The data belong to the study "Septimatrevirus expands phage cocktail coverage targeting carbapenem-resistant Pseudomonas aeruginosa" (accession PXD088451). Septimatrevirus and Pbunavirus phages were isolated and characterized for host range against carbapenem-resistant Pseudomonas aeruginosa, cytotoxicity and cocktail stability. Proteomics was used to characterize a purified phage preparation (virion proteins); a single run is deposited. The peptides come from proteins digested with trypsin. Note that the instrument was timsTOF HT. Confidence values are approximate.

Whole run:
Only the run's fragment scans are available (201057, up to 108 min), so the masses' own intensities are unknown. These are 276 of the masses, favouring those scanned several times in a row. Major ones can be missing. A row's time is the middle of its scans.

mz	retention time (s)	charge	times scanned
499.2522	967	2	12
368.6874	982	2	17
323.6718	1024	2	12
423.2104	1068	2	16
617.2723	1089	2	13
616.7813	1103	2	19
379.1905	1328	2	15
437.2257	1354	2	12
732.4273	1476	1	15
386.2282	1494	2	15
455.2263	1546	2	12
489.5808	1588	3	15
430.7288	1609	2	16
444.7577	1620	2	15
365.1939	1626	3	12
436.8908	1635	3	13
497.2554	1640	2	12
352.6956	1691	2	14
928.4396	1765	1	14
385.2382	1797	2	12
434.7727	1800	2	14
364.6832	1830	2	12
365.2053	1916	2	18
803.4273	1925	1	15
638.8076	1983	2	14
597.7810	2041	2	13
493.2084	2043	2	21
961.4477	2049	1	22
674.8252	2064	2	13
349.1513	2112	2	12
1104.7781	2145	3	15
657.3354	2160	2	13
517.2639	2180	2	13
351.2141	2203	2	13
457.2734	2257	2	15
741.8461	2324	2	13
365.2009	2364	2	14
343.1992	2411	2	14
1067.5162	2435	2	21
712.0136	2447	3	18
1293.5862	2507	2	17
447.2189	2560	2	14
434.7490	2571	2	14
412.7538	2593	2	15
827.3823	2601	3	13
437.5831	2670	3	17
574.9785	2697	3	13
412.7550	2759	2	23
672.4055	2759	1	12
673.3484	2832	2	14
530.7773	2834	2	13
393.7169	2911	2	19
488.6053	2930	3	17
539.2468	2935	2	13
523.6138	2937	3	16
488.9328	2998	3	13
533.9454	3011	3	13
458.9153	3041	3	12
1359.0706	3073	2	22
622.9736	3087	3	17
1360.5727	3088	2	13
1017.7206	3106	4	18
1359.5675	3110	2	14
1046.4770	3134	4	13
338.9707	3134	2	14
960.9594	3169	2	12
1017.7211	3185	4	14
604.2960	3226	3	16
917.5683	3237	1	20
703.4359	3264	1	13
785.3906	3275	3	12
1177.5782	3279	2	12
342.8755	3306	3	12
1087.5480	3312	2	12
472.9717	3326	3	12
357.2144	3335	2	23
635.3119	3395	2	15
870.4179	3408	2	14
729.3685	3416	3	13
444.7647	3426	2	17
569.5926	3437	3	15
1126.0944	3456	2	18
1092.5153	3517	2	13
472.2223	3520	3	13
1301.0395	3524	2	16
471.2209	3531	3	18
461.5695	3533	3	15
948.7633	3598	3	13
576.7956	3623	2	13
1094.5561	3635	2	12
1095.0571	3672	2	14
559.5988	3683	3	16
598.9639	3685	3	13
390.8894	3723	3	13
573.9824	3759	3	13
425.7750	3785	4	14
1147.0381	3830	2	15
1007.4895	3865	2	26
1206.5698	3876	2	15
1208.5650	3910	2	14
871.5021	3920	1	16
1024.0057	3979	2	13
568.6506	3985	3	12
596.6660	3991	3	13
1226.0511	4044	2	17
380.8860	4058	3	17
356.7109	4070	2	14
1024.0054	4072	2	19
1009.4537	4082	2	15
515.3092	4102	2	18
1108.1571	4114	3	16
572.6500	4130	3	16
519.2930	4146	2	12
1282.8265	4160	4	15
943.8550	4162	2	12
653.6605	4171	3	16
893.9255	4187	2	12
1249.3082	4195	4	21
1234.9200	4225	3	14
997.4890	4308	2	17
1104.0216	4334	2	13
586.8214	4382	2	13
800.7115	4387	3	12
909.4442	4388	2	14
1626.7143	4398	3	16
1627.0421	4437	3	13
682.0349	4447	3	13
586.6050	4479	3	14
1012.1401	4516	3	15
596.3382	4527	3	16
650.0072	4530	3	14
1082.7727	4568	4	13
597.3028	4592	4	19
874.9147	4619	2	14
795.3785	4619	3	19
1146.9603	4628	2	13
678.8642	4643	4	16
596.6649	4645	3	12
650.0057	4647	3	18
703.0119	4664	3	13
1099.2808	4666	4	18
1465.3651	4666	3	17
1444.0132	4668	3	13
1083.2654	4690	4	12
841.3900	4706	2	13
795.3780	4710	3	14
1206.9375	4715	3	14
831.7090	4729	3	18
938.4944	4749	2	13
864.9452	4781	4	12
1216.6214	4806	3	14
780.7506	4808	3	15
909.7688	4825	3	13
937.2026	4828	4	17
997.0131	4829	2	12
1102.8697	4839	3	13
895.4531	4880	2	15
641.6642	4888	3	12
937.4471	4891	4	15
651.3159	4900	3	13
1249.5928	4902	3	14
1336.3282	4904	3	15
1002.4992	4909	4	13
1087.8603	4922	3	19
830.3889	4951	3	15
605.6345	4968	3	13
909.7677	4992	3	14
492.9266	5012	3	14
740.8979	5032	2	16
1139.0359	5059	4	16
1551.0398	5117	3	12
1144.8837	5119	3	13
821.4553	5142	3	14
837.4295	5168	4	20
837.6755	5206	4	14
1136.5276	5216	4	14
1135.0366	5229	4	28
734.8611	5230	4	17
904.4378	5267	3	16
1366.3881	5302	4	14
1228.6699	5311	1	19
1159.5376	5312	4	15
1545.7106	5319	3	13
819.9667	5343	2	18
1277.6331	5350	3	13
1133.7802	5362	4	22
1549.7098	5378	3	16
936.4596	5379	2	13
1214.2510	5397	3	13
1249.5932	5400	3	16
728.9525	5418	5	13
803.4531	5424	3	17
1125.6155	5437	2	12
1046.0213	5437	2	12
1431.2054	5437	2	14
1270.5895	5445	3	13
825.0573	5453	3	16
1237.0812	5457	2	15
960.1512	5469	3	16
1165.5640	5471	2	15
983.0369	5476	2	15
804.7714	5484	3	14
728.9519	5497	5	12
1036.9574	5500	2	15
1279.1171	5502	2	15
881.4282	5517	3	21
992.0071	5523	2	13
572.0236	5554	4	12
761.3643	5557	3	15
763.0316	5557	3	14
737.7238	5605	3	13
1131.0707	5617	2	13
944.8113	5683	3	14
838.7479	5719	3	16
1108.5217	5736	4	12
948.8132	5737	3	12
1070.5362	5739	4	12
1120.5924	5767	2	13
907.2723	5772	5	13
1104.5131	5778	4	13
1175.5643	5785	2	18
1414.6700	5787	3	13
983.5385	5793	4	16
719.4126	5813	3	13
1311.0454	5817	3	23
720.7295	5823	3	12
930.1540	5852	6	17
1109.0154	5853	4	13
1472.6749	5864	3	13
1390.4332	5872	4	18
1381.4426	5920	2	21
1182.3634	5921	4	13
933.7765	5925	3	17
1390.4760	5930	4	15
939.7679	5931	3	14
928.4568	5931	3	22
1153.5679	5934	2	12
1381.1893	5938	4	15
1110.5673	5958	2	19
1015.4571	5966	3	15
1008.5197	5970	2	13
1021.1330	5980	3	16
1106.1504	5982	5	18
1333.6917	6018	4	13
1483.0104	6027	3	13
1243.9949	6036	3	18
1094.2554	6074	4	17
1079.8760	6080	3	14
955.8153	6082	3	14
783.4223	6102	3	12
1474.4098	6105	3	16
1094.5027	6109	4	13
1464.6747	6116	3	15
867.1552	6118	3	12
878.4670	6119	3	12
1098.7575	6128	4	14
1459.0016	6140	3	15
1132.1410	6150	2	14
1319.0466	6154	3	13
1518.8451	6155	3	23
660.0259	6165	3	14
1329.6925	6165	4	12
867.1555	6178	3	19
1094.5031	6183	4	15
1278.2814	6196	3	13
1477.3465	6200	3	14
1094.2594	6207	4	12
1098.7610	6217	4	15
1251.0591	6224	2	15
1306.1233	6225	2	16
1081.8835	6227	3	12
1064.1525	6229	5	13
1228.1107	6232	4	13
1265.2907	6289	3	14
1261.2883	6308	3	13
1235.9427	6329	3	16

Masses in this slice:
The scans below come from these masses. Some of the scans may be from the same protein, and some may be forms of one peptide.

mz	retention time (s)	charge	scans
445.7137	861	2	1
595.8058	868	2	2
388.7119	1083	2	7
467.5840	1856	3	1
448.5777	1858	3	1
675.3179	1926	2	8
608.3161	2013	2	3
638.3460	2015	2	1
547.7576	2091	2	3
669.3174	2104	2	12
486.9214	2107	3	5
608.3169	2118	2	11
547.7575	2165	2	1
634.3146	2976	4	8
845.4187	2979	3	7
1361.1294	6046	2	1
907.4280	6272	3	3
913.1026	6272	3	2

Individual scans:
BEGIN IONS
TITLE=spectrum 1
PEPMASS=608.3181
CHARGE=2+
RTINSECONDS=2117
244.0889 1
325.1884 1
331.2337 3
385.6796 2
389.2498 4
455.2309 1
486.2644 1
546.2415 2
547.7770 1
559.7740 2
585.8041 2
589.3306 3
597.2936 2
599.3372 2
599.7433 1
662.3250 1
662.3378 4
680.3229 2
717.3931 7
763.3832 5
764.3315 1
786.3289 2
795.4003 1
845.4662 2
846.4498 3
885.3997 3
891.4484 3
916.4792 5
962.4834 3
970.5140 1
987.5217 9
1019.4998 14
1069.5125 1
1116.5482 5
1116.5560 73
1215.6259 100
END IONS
Proposed peptide: VPGAQTSEDLAK (0.99)
Protein: Internal (Core) protein (A0A6M4B765, Pseudomonas phage Epa15)
Peak annotations: 1215.63 is precursor | 1116.56 is y11 | 1019.50 is y10 | 763.38 is y7 | 662.34 is y6 | 885.40 is b9 | 891.45 is y8 | 962.48 is y9 | 331.23 is y3 | 325.19 is b4 | 1069.51 is b11
Apparently also in the isolation window: EVAAQQAELTR, 2+, precursor 608.32. Ions: 389.25 is y3 | 589.33 is y5 | 717.39 is y6 | 987.52 is y9

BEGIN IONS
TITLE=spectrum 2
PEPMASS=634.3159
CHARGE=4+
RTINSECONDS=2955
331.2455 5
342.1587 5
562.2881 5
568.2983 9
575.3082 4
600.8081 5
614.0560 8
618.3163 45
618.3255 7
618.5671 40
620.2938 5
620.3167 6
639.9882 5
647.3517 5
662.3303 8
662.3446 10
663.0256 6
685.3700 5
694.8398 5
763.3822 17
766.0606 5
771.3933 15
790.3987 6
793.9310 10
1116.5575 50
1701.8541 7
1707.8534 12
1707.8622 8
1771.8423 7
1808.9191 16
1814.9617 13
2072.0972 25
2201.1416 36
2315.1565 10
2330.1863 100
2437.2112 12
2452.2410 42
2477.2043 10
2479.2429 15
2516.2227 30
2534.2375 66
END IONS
Compared with scan 1, this peptide measures about 1318.61 Da heavier. Shared peaks include that scan's y6, y7 and y11.
Proposed peptide: GM(ox)EESGLIDKDKVPGAQTSEDLAK (0.99)
Protein: Internal (Core) protein (A0A6M4B765, Pseudomonas phage Epa15)
Peak annotations: 2330.19 is y22 | 2534.24 is precursor | 1116.56 is y11 | 618.32 is precursor-CH4SO(4+) | 618.57 is precursor-CH4SO(4+) M+1 | 2201.14 is y21 | 2072.10 is y20 | 763.38 is y7 | 1808.92 is b18-CH4SO | 1814.96 is y17 | 793.93 is y15(2+) | 662.34 is y19(3+) | 2477.20 is y23 | 662.33 is y6 | 1707.86 is b17-CH4SO | 1771.84 is b17 | 1701.85 is y16 | 575.31 is y5

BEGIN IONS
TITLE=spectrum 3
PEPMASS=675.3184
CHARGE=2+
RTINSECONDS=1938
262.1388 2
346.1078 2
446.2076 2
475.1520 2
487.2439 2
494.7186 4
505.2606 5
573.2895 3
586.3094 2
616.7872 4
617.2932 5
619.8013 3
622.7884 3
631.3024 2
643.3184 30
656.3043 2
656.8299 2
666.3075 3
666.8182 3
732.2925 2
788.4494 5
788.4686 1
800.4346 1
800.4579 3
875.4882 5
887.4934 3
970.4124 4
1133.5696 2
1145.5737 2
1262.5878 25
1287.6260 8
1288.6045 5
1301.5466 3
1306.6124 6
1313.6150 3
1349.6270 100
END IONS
Proposed peptide: (fo)-GMEESGLIDKDK (0.35)
Protein: Internal (Core) protein (A0A6M4B765, Pseudomonas phage Epa15), if the peptide is right
Peak annotations: 1349.63 is precursor | 505.26 is y4 | 875.49 is y8 | 788.45 is y7 | 666.31 is precursor-H2O(2+) | 346.11 is b3 | 1133.57 is y10 | 487.24 is y4-H2O | 475.15 is b4 | 732.29 is b7 | 262.14 is y2

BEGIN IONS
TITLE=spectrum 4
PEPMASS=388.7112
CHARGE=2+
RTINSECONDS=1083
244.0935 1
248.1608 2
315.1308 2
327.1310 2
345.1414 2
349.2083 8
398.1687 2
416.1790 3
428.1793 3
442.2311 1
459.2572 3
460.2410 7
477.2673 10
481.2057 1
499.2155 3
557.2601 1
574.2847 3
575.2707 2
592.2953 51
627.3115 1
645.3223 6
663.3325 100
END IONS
Proposed peptide: LADQTTK (0.99)
Protein: Internal (Core) protein (A0A6M4B765, Pseudomonas phage Epa15)
Peak annotations: 663.33 is y6 | 592.30 is y5 | 477.27 is y4 | 349.21 is y3 | 460.24 is y4-NH3 | 645.32 is y6-H2O | 459.26 is y4-H2O | 416.18 is internal ADQT | 574.28 is y5-H2O | 248.16 is y2 | 575.27 is y5-NH3 | 327.13 is internal DQT-H2O | 315.13 is internal ADQ | 345.14 is internal DQT | 244.09 is internal DQ

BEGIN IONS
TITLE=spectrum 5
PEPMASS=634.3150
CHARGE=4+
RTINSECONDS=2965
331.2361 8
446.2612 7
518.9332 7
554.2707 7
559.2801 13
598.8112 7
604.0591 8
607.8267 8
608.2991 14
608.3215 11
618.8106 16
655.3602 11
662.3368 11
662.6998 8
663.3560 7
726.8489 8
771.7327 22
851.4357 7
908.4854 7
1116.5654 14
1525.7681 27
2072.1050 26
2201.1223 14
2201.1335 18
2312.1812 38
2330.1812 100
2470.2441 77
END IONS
Same precursor as scan 2 and at about the same time. The peaks in common include that scan's y6, y11, y20, y21 and y22.
Proposed peptide: GM(ox)EESGLIDKDKVPGAQTSEDLAK (0.90)
Protein: Internal (Core) protein (A0A6M4B765, Pseudomonas phage Epa15)
Peak annotations: 2330.18 is y22 | 2312.18 is y22-H2O | 2072.11 is y20 | 2201.13 is y21 | 1116.57 is y11 | 608.32 is y12(2+) | 662.34 is y6 | 331.24 is y3 | 663.36 is y13-H2O(2+) | 446.26 is y4 | 851.44 is y16(2+)

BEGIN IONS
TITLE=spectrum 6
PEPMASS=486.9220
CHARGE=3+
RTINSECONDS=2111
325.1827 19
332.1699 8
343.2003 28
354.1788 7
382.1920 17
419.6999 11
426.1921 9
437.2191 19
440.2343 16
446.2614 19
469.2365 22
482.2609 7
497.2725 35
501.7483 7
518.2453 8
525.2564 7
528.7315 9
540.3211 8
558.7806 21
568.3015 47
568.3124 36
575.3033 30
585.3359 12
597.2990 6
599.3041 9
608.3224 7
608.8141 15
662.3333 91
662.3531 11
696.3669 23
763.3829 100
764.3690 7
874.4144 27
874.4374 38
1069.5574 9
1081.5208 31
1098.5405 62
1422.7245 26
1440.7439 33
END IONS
Relative to scan 1, this peptide measures about 243.12 Da heavier. Recurring here: scan 1's y6 and y7. Moved by the same mass: that scan's b4 to 568.31 (b6 here).
Proposed peptide: DKVPGAQTSEDLAK (0.99)
Protein: Internal (Core) protein (A0A6M4B765, Pseudomonas phage Epa15)
Peak annotations: 763.38 is y7 | 662.33 is y6 | 1098.54 is y11-H2O | 568.31 is b6 | 497.27 is b5 | 575.30 is y5 | 343.20 is b3 | 874.41 is y8-NH3 | 696.37 is b7 | 558.78 is y11(2+) | 437.22 is y8-H2O(2+) | 446.26 is y4 | 325.18 is b3-H2O | 382.19 is y7(2+) | 599.30 is y12-H2O(2+) | 354.18 is internal PGAQ

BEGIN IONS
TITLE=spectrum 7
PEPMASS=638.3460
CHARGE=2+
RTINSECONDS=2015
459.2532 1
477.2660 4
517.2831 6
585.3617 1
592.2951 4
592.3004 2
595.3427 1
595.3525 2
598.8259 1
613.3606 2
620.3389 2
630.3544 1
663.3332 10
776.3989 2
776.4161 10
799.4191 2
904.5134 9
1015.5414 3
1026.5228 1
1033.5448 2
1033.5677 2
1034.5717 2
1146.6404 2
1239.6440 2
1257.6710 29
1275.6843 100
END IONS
Against scan 4, this peptide measures about 499.27 Da heavier. Shared peaks include that scan's y4, y5 and y6.
Proposed peptide: ELEKLADQTTK (0.99)
Protein: Internal (Core) protein (A0A6M4B765, Pseudomonas phage Epa15)
Peak annotations: 1275.68 is precursor | 776.42 is y7 | 663.33 is y6 | 904.51 is y8 | 517.28 is y9(2+) | 592.30 is y5 | 477.27 is y4 | 1015.54 is y9-H2O | 799.42 is b7 | 1146.64 is y10 | 1033.54 is y9 | 613.36 is b5 | 595.34 is b5-H2O | 459.25 is y4-H2O | 585.36 is a5

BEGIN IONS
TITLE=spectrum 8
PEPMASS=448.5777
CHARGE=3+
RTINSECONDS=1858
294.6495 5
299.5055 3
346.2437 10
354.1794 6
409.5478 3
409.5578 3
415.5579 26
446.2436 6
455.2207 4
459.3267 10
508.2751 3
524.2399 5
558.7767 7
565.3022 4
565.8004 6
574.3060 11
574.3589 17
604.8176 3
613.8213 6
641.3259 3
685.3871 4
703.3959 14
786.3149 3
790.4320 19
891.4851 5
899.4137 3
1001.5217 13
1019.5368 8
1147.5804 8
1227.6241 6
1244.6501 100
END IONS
Compared with scan 1, the neutral mass is about 128.09 Da heavier. Shifted by that mass: that scan's y3 to 459.33 (y4 here), y6 to 790.43 (y7 here), y7 to 891.49 (y8 here), y8 to 1019.54 (y9 here), y10 to 1147.58 (y11 here).
Proposed peptide: VPGAQTSEDLAKK (0.99)
Protein: Internal (Core) protein (A0A6M4B765, Pseudomonas phage Epa15)
Peak annotations: 1244.65 is y12 | 415.56 is y12(3+) | 790.43 is y7 | 574.36 is y5 | 703.40 is y6 | 1001.52 is y9-H2O | 574.31 is y11(2+) | 459.33 is y4 | 346.24 is y3 | 1019.54 is y9 | 1147.58 is y11 | 354.18 is internal PGAQ | 1227.62 is y12-NH3 | 613.82 is y12-H2O(2+) | 565.80 is y11-H2O(2+) M+1 | 446.24 is y8(2+) | 891.49 is y8 | 565.30 is y11-H2O(2+) | 685.39 is y6-H2O | 641.33 is b7

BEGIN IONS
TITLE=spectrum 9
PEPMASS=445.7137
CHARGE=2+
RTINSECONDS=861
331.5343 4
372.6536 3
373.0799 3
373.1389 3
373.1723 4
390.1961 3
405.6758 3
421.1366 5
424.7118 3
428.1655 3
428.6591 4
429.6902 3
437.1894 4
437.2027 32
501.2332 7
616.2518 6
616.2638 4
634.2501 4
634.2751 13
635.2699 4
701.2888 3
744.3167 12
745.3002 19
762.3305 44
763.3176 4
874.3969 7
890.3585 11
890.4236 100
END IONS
Proposed peptide: KQEDQDK (0.80)
Protein: Internal (Core) protein (A0A6M4B765, Pseudomonas phage Epa15), if the peptide is right
Peak annotations: 890.42 is precursor | 762.33 is y6 | 437.20 is precursor-NH3(2+) | 745.30 is y6-NH3 | 634.28 is y5 | 744.32 is b6 | 501.23 is b4 | 616.25 is y5-H2O | 373.17 is y3-NH3 | 390.20 is y3 | 373.14 is internal QED

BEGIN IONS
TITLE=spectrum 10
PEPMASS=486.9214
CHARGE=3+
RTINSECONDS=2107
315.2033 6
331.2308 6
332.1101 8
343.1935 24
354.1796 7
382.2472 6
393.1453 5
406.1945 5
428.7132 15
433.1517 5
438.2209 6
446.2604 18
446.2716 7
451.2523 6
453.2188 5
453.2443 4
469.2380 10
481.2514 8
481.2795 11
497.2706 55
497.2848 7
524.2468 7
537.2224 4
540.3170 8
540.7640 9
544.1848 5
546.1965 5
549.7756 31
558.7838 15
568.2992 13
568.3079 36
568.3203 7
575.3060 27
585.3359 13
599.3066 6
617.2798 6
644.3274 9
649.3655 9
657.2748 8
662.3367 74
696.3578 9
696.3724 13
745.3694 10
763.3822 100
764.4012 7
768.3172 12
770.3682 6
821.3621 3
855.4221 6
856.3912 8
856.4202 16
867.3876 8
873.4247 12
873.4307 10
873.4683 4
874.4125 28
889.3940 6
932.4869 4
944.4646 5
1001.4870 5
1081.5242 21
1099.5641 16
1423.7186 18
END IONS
Same precursor as scan 6 and at about the same time. Shared peaks include scan 6's b5, b6, b7, y4, y5, y6, y7 and y11(2+).
Proposed peptide: DKVPGAQTSEDLAK (0.99)
Protein: Internal (Core) protein (A0A6M4B765, Pseudomonas phage Epa15)
Peak annotations: 763.38 is y7 | 662.34 is y6 | 497.27 is b5 | 568.31 is b6 | 549.78 is y11-H2O(2+) | 874.41 is y8-NH3 | 575.31 is y5 | 343.19 is b3 | 446.26 is y4 | 558.78 is y11(2+) | 696.37 is b7 | 745.37 is y7-H2O | 873.43 is y8-H2O | 644.33 is y6-H2O | 540.32 is a6 | 481.25 is precursor-NH3(3+) | 332.11 is internal SED | 354.18 is internal PGAQ | 599.31 is y12-H2O(2+) | 382.25 is internal KVPG | 315.20 is a3 | 331.23 is y3 | 1001.49 is y10-H2O | 944.46 is y9-H2O

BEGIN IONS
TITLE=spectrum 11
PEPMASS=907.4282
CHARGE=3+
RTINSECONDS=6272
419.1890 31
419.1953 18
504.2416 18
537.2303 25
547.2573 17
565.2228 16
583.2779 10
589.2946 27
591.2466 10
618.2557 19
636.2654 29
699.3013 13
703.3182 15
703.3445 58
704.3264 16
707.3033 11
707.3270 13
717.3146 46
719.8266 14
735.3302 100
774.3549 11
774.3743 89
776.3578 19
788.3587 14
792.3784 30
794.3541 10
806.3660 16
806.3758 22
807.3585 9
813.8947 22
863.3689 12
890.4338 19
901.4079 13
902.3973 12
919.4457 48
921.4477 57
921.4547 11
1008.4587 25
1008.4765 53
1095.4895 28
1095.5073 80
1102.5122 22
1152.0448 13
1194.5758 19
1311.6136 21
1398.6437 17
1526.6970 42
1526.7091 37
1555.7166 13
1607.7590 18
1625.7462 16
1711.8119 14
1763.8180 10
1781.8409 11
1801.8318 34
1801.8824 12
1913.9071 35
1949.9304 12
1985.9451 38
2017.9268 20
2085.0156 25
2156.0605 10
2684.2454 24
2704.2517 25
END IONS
Proposed peptide: STNDFAVAINMFSGAVSSFANAVDER (0.99)
Protein: Internal (Core) protein (A0A6M4B765, Pseudomonas phage Epa15)
Peak annotations: 735.33 is b7 | 774.37 is y7 | 1095.51 is y10 | 703.34 is y6 | 921.45 is y8 | 1008.48 is y9 | 919.45 is b9 | 717.31 is b7-H2O | 1526.70 is b15 | 1985.95 is y19 | 1801.83 is y17 | 419.19 is y3 | 636.27 is b6 | 589.29 is y5 | 537.23 is a5 | 2085.02 is y20 | 1311.61 is b12 | 2017.93 is b20 | 618.26 is b6-H2O | 1194.58 is y11 | 1607.76 is b16-H2O | 1398.64 is b13 | 806.37 is b8 | 565.22 is b5 | 1625.75 is b16 | 788.36 is b8-H2O | 901.41 is y17(2+) | 1152.04 is y22(2+) | 1781.84 is b18-H2O | 2156.06 is y21

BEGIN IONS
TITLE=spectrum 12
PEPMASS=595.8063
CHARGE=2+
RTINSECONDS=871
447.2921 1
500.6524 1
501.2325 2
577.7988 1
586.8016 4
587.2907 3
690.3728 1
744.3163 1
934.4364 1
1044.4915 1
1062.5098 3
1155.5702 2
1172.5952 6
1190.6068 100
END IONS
Proposed peptide: KQEDQDKATK (0.90)
Protein: Internal (Core) protein (A0A6M4B765, Pseudomonas phage Epa15)
Peak annotations: 1190.61 is precursor | 586.80 is precursor-H2O(2+) | 587.29 is precursor-NH3(2+) | 1062.51 is y9 | 501.23 is b4 | 934.44 is y8 | 447.29 is y4 | 1044.49 is b9 | 690.37 is y6 | 744.32 is b6

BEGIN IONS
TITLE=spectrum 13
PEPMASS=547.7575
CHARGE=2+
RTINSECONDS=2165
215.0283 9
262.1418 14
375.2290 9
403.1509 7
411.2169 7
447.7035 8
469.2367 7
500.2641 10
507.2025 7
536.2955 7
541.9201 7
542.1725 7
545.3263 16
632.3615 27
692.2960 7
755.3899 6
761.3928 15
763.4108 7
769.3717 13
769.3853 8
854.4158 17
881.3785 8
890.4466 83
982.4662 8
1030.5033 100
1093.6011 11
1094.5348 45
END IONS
Compared with scan 5, the neutral mass is about 1439.73 Da lighter. Moved by the same mass: that scan's y20 to 632.36 (y6 here), y21 to 761.39 (y7 here), y22 to 890.45 (y8 here).
Proposed peptide: GM(ox)EESGLIDK (0.99)
Protein: Internal (Core) protein (A0A6M4B765, Pseudomonas phage Epa15)
Peak annotations: 890.45 is y8 | 632.36 is y6 | 545.33 is y5 | 761.39 is y7 | 262.14 is y2 | 769.37 is b8-CH4SO | 375.23 is y3

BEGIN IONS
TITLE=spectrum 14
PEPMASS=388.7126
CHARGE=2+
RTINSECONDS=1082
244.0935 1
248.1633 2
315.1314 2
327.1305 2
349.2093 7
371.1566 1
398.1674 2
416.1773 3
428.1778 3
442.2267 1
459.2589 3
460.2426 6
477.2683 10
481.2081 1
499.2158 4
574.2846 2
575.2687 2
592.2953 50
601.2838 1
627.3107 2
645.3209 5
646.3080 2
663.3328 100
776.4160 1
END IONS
Same precursor as scan 4 and at about the same time. Recurring here: scan 4's y2, y3, y4, y5 and y6.
Proposed peptide: LADQTTK (0.99)
Protein: Internal (Core) protein (A0A6M4B765, Pseudomonas phage Epa15)
Peak annotations: 663.33 is y6 | 592.30 is y5 | 477.27 is y4 | 349.21 is y3 | 460.24 is y4-NH3 | 645.32 is y6-H2O | 416.18 is internal ADQT | 459.26 is y4-H2O | 575.27 is y5-NH3 | 574.28 is y5-H2O | 646.31 is y6-NH3 | 248.16 is y2 | 315.13 is internal ADQ | 776.42 is precursor | 244.09 is internal DQ

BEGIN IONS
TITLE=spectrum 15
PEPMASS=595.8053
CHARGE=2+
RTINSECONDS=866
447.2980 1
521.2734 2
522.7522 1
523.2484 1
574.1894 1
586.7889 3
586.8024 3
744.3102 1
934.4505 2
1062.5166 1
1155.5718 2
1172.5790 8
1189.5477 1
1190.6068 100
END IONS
The same precursor as scan 12 and at about the same time. Recurring here: that scan's b6, y4, y8 and y9.
Proposed peptide: KQEDQDKATK (0.90)
Protein: Internal (Core) protein (A0A6M4B765, Pseudomonas phage Epa15)
Peak annotations: 1190.61 is precursor | 586.80 is precursor-H2O(2+) | 934.45 is y8 | 447.30 is y4 | 523.25 is y9-NH3(2+) | 1062.52 is y9 | 744.31 is b6 | 522.75 is b9(2+)

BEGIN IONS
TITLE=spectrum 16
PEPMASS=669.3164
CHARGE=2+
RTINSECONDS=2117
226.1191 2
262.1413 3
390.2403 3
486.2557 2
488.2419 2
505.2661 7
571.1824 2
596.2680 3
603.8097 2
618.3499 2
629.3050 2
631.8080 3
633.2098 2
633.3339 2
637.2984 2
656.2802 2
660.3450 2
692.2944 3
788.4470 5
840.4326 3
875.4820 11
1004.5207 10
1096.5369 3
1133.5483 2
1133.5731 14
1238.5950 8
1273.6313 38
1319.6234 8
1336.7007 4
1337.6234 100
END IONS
Against scan 13, this peptide measures about 243.12 Da heavier. The peaks in common include scan 13's y2. Shifted by that mass: scan 13's y3 to 618.35 (y5 here), y5 to 788.45 (y7 here), y6 to 875.48 (y8 here), y7 to 1004.52 (y9 here), y8 to 1133.57 (y10 here).
Proposed peptide: GM(ox)EESGLIDKDK (0.99)
Protein: Internal (Core) protein (A0A6M4B765, Pseudomonas phage Epa15)
Peak annotations: 1133.57 is y10 | 875.48 is y8 | 1004.52 is y9 | 505.27 is y4 | 788.45 is y7 | 262.14 is y2 | 631.81 is y11-H2O(2+) | 390.24 is y3 | 596.27 is b11(2+) | 488.24 is y4-NH3 | 618.35 is y5

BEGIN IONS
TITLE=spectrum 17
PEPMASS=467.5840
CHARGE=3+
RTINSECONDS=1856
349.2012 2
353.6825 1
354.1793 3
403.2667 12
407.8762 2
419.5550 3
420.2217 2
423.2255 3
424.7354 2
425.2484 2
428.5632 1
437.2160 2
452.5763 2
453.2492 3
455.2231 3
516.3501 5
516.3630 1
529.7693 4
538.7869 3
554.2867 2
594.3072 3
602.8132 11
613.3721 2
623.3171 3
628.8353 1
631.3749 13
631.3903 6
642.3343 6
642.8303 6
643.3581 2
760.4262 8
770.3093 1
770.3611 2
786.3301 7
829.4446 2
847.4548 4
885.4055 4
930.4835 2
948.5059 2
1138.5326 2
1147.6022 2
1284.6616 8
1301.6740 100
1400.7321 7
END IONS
Against scan 8, the neutral mass is about 57.02 Da heavier. Moved by the same mass: scan 8's y3 to 403.27, y4 to 516.35, y5 to 631.37, y6 to 760.43, y7 to 847.45.
Proposed peptide: VPGAQTSEDLAK(cam)K (0.65); VPGAQTSEDLAKK(cam) (0.05)
The site of the modification is ambiguous.
Protein: Internal (Core) protein (A0A6M4B765, Pseudomonas phage Epa15), if the peptide is right
Peak annotations (first sequence): 1301.67 is y12 | 631.37 is y5 | 403.27 is y3 | 602.81 is y11(2+) | 760.43 is y6 | 1284.66 is y12-NH3 | 642.83 is y12-NH3(2+) | 642.33 is y12-H2O(2+) | 516.35 is y4 | 847.45 is y7 | 529.77 is y9-H2O(2+) | 885.41 is b9 | 623.32 is b7-H2O | 354.18 is internal PGAQ | 594.31 is y11-NH3(2+) | 453.25 is b5 | 455.22 is internal PGAQT | 538.79 is y9(2+) | 770.36 is b8 | 948.51 is y8 | 554.29 is b6 | 829.44 is y7-H2O | 613.37 is y5-H2O | 1147.60 is y10 | 930.48 is y8-H2O

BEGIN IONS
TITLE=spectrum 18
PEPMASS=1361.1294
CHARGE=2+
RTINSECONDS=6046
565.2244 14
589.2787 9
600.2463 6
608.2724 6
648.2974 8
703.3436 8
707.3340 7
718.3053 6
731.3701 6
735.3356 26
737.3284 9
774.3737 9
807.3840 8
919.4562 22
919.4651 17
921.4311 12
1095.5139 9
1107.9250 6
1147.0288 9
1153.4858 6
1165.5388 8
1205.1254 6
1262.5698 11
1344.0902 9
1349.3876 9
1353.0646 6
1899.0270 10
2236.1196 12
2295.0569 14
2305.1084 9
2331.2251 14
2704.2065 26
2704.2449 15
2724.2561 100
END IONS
Relative to scan 11, the neutral mass is about 0.98 Da heavier. Recurring here: that scan's b5, b7, b9, y6, y7, y8 and y10.
Proposed peptide: STNDFAVAIN(deam)MFSGAVSSFANAVDER (0.85); STNDFAVAINMFSGAVSSFANAVDER via the M+1 peak (0.05)
Deamidation and a 13C precursor both add about 1 Da.
Protein: Internal (Core) protein (A0A6M4B765, Pseudomonas phage Epa15)
Peak annotations (first sequence): 735.34 is b7 | 919.46 is b9 | 565.22 is b5 | 921.43 is y8 | 774.37 is y7 | 1095.51 is y10 | 703.34 is y6 | 1165.54 is b11 | 718.31 is b7-NH3

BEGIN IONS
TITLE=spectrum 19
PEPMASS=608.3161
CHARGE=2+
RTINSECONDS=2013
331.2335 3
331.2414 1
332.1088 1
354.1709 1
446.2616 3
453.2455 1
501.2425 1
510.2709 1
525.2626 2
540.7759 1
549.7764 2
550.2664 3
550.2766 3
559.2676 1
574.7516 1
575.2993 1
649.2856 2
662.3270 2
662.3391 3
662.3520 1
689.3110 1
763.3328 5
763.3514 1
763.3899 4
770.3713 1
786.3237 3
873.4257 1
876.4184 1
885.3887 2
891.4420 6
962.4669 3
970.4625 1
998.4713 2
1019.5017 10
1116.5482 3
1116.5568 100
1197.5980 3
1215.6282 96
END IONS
The same precursor as scan 1, but 2 min earlier. Shared peaks include that scan's b9, y3, y6, y7, y8, y9, y10 and y11.
Proposed peptide: VPGAQTSEDLAK (0.99)
Protein: Internal (Core) protein (A0A6M4B765, Pseudomonas phage Epa15)
Peak annotations: 1116.56 is y11 | 1215.63 is precursor | 1019.50 is y10 | 891.44 is y8 | 763.39 is y7 | 662.34 is y6 | 446.26 is y4 | 331.23 is y3 | 962.47 is y9 | 550.27 is y11-NH3(2+) | 549.78 is y11-H2O(2+) | 885.39 is b9 | 998.47 is b10 | 575.30 is y5 | 770.37 is b8 | 453.25 is b5 | 501.24 is y10-H2O(2+) | 873.43 is y8-H2O | 332.11 is internal SED

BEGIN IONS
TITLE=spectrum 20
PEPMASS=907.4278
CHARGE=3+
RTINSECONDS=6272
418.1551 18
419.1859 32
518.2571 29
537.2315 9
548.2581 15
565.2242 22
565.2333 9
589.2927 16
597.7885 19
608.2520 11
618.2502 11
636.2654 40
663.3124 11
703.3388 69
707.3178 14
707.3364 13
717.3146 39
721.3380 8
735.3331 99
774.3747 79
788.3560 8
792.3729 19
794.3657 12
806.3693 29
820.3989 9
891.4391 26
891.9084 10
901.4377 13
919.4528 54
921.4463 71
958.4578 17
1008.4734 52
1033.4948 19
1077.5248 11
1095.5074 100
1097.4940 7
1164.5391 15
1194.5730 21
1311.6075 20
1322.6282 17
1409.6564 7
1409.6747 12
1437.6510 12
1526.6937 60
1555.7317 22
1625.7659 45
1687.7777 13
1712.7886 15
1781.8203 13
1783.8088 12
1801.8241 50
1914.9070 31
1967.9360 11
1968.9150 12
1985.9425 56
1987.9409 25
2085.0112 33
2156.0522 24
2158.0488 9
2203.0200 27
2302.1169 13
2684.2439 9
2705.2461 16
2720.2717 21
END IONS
Same precursor as scan 11 and at about the same time. Recurring here: that scan's y8, y9, y10, y11, y17, y19, y20 and y21.
Proposed peptide: STNDFAVAINMFSGAVSSFANAVDER (0.99)
Protein: Internal (Core) protein (A0A6M4B765, Pseudomonas phage Epa15)
Peak annotations: 1095.51 is y10 | 735.33 is b7 | 774.37 is y7 | 921.45 is y8 | 703.34 is y6 | 1526.69 is b15 | 1985.94 is y19 | 919.45 is b9 | 1008.47 is y9 | 1801.82 is y17 | 1625.77 is b16 | 636.27 is b6 | 717.31 is b7-H2O | 2085.01 is y20 | 419.19 is y3 | 1914.91 is y18 | 806.37 is b8 | 518.26 is y4 | 2203.02 is b22 | 2156.05 is y21 | 565.22 is b5 | 1194.57 is y11 | 2720.27 is precursor | 1311.61 is b12 | 597.79 is y11(2+) | 1033.49 is b10 | 418.16 is b4 | 1322.63 is y13 | 589.29 is y5 | 548.26 is y10(2+) | 1712.79 is b17 | 1164.54 is b11 | 1687.78 is y16 | 707.34 is a7 | 1781.82 is b18-H2O | 1437.65 is b14-H2O | 1783.81 is y17-H2O | 1968.92 is y19-NH3 | 1409.67 is y14 | 1967.94 is y19-H2O | 618.25 is b6-H2O | 537.23 is a5 | 788.36 is b8-H2O

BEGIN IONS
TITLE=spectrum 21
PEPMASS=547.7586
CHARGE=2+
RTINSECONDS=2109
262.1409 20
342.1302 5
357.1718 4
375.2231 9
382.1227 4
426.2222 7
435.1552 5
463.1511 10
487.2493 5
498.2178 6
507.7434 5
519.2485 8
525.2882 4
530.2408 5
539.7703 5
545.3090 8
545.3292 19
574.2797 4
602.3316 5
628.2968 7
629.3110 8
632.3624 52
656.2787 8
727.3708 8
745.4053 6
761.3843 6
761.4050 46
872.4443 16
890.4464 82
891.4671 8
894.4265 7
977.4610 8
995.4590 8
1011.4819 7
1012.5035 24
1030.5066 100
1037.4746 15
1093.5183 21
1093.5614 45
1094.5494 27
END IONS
Same precursor as scan 13. The peaks in common include that scan's y2, y3, y5, y6, y7 and y8.
Proposed peptide: GM(ox)EESGLIDK (0.99)
Protein: Internal (Core) protein (A0A6M4B765, Pseudomonas phage Epa15)
Peak annotations: 890.45 is y8 | 632.36 is y6 | 761.41 is y7 | 262.14 is y2 | 545.33 is y5 | 872.44 is y8-H2O | 1037.47 is y9 | 463.15 is b4 | 375.22 is y3 | 519.25 is y9(2+) | 435.16 is a4 | 487.25 is y9-CH4SO(2+)

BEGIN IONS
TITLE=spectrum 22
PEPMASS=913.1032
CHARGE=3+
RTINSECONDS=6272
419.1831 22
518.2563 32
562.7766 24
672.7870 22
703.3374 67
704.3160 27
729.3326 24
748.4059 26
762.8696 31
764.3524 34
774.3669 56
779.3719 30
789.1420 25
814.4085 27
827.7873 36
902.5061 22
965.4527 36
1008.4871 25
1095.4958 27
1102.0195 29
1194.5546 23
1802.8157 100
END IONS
Proposed peptide: STNDFAVAINM(ox)FSGAVSSFANAVDER via the M+1 peak (0.80); STNDFAVAIN(deam)M(ox)FSGAVSSFANAVDER (0.05)
Deamidation and a 13C precursor both add about 1 Da.
Protein: Internal (Core) protein (A0A6M4B765, Pseudomonas phage Epa15)
Peak annotations (first sequence): 703.34 is y6 | 774.37 is y7 | 518.26 is y4 | 1095.50 is y10 | 1008.49 is y9 | 1194.55 is y11 | 419.18 is y3

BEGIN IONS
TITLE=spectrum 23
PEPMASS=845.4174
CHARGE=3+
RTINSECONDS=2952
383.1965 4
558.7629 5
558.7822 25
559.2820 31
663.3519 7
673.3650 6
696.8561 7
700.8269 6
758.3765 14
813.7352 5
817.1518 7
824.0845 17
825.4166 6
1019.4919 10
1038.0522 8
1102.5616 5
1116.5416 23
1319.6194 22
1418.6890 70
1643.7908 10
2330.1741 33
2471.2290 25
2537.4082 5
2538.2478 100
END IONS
Relative to scan 6, the neutral mass is about 1075.49 Da heavier. The peaks in common include that scan's y11(2+). Shifted by that mass: scan 6's b3 to 1418.69 (b13 here), b6 to 1643.79 (b16 here).
Proposed peptide: GM(ox)EESGLIDKDKVPGAQTSEDLAK (0.60)
Protein: Internal (Core) protein (A0A6M4B765, Pseudomonas phage Epa15), if the peptide is right
Peak annotations: 1418.69 is b13 | 2330.17 is y22 | 559.28 is y11(2+) M+1 | 558.78 is y11(2+) | 1116.54 is y11 | 1319.62 is b12 | 824.08 is precursor-CH4SO(3+) | 758.38 is b14(2+) | 1019.49 is y10 | 1643.79 is b16 | 663.35 is y13-H2O(2+) | 700.83 is b13-H2O(2+)

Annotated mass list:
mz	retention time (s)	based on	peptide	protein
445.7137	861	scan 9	KQEDQDK (uncertain)	Internal (Core) protein (A0A6M4B765), if the peptide is right
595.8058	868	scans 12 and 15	KQEDQDKATK	Internal (Core) protein (A0A6M4B765)
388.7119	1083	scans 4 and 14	LADQTTK	Internal (Core) protein (A0A6M4B765)
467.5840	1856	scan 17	VPGAQTSEDLAK(cam)K (uncertain)	Internal (Core) protein (A0A6M4B765), if the peptide is right
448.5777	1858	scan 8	VPGAQTSEDLAKK	Internal (Core) protein (A0A6M4B765)
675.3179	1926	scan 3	(fo)-GMEESGLIDKDK (only a guess)	Internal (Core) protein (A0A6M4B765), if the peptide is right
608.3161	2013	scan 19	VPGAQTSEDLAK	Internal (Core) protein (A0A6M4B765)
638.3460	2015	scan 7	ELEKLADQTTK	Internal (Core) protein (A0A6M4B765)
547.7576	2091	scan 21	GM(ox)EESGLIDK	Internal (Core) protein (A0A6M4B765)
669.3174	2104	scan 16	GM(ox)EESGLIDKDK	Internal (Core) protein (A0A6M4B765)
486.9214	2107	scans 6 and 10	DKVPGAQTSEDLAK	Internal (Core) protein (A0A6M4B765)
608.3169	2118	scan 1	VPGAQTSEDLAK	Internal (Core) protein (A0A6M4B765)
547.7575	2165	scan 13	GM(ox)EESGLIDK	Internal (Core) protein (A0A6M4B765)
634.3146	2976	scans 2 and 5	GM(ox)EESGLIDKDKVPGAQTSEDLAK	Internal (Core) protein (A0A6M4B765)
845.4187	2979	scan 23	GM(ox)EESGLIDKDKVPGAQTSEDLAK (uncertain)	Internal (Core) protein (A0A6M4B765), if the peptide is right
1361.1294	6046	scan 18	STNDFAVAIN(deam)MFSGAVSSFANAVDER	Internal (Core) protein (A0A6M4B765)
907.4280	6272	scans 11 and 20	STNDFAVAINMFSGAVSSFANAVDER	Internal (Core) protein (A0A6M4B765)
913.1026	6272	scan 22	STNDFAVAINM(ox)FSGAVSSFANAVDER via the M+1 peak (uncertain)	Internal (Core) protein (A0A6M4B765)

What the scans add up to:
- Scans 1, 2, 4, 5, 6, 7, 8, 10, 11, 12, 13, 14, 15, 16, 18, 19, 20, 21 and 22: 10 peptides of Internal (Core) protein (A0A6M4B765, Pseudomonas phage Epa15). These scans cover residues 339-372 and 376-412 of its 858 residues. Scans 3, 9, 17 and 23 may belong here too.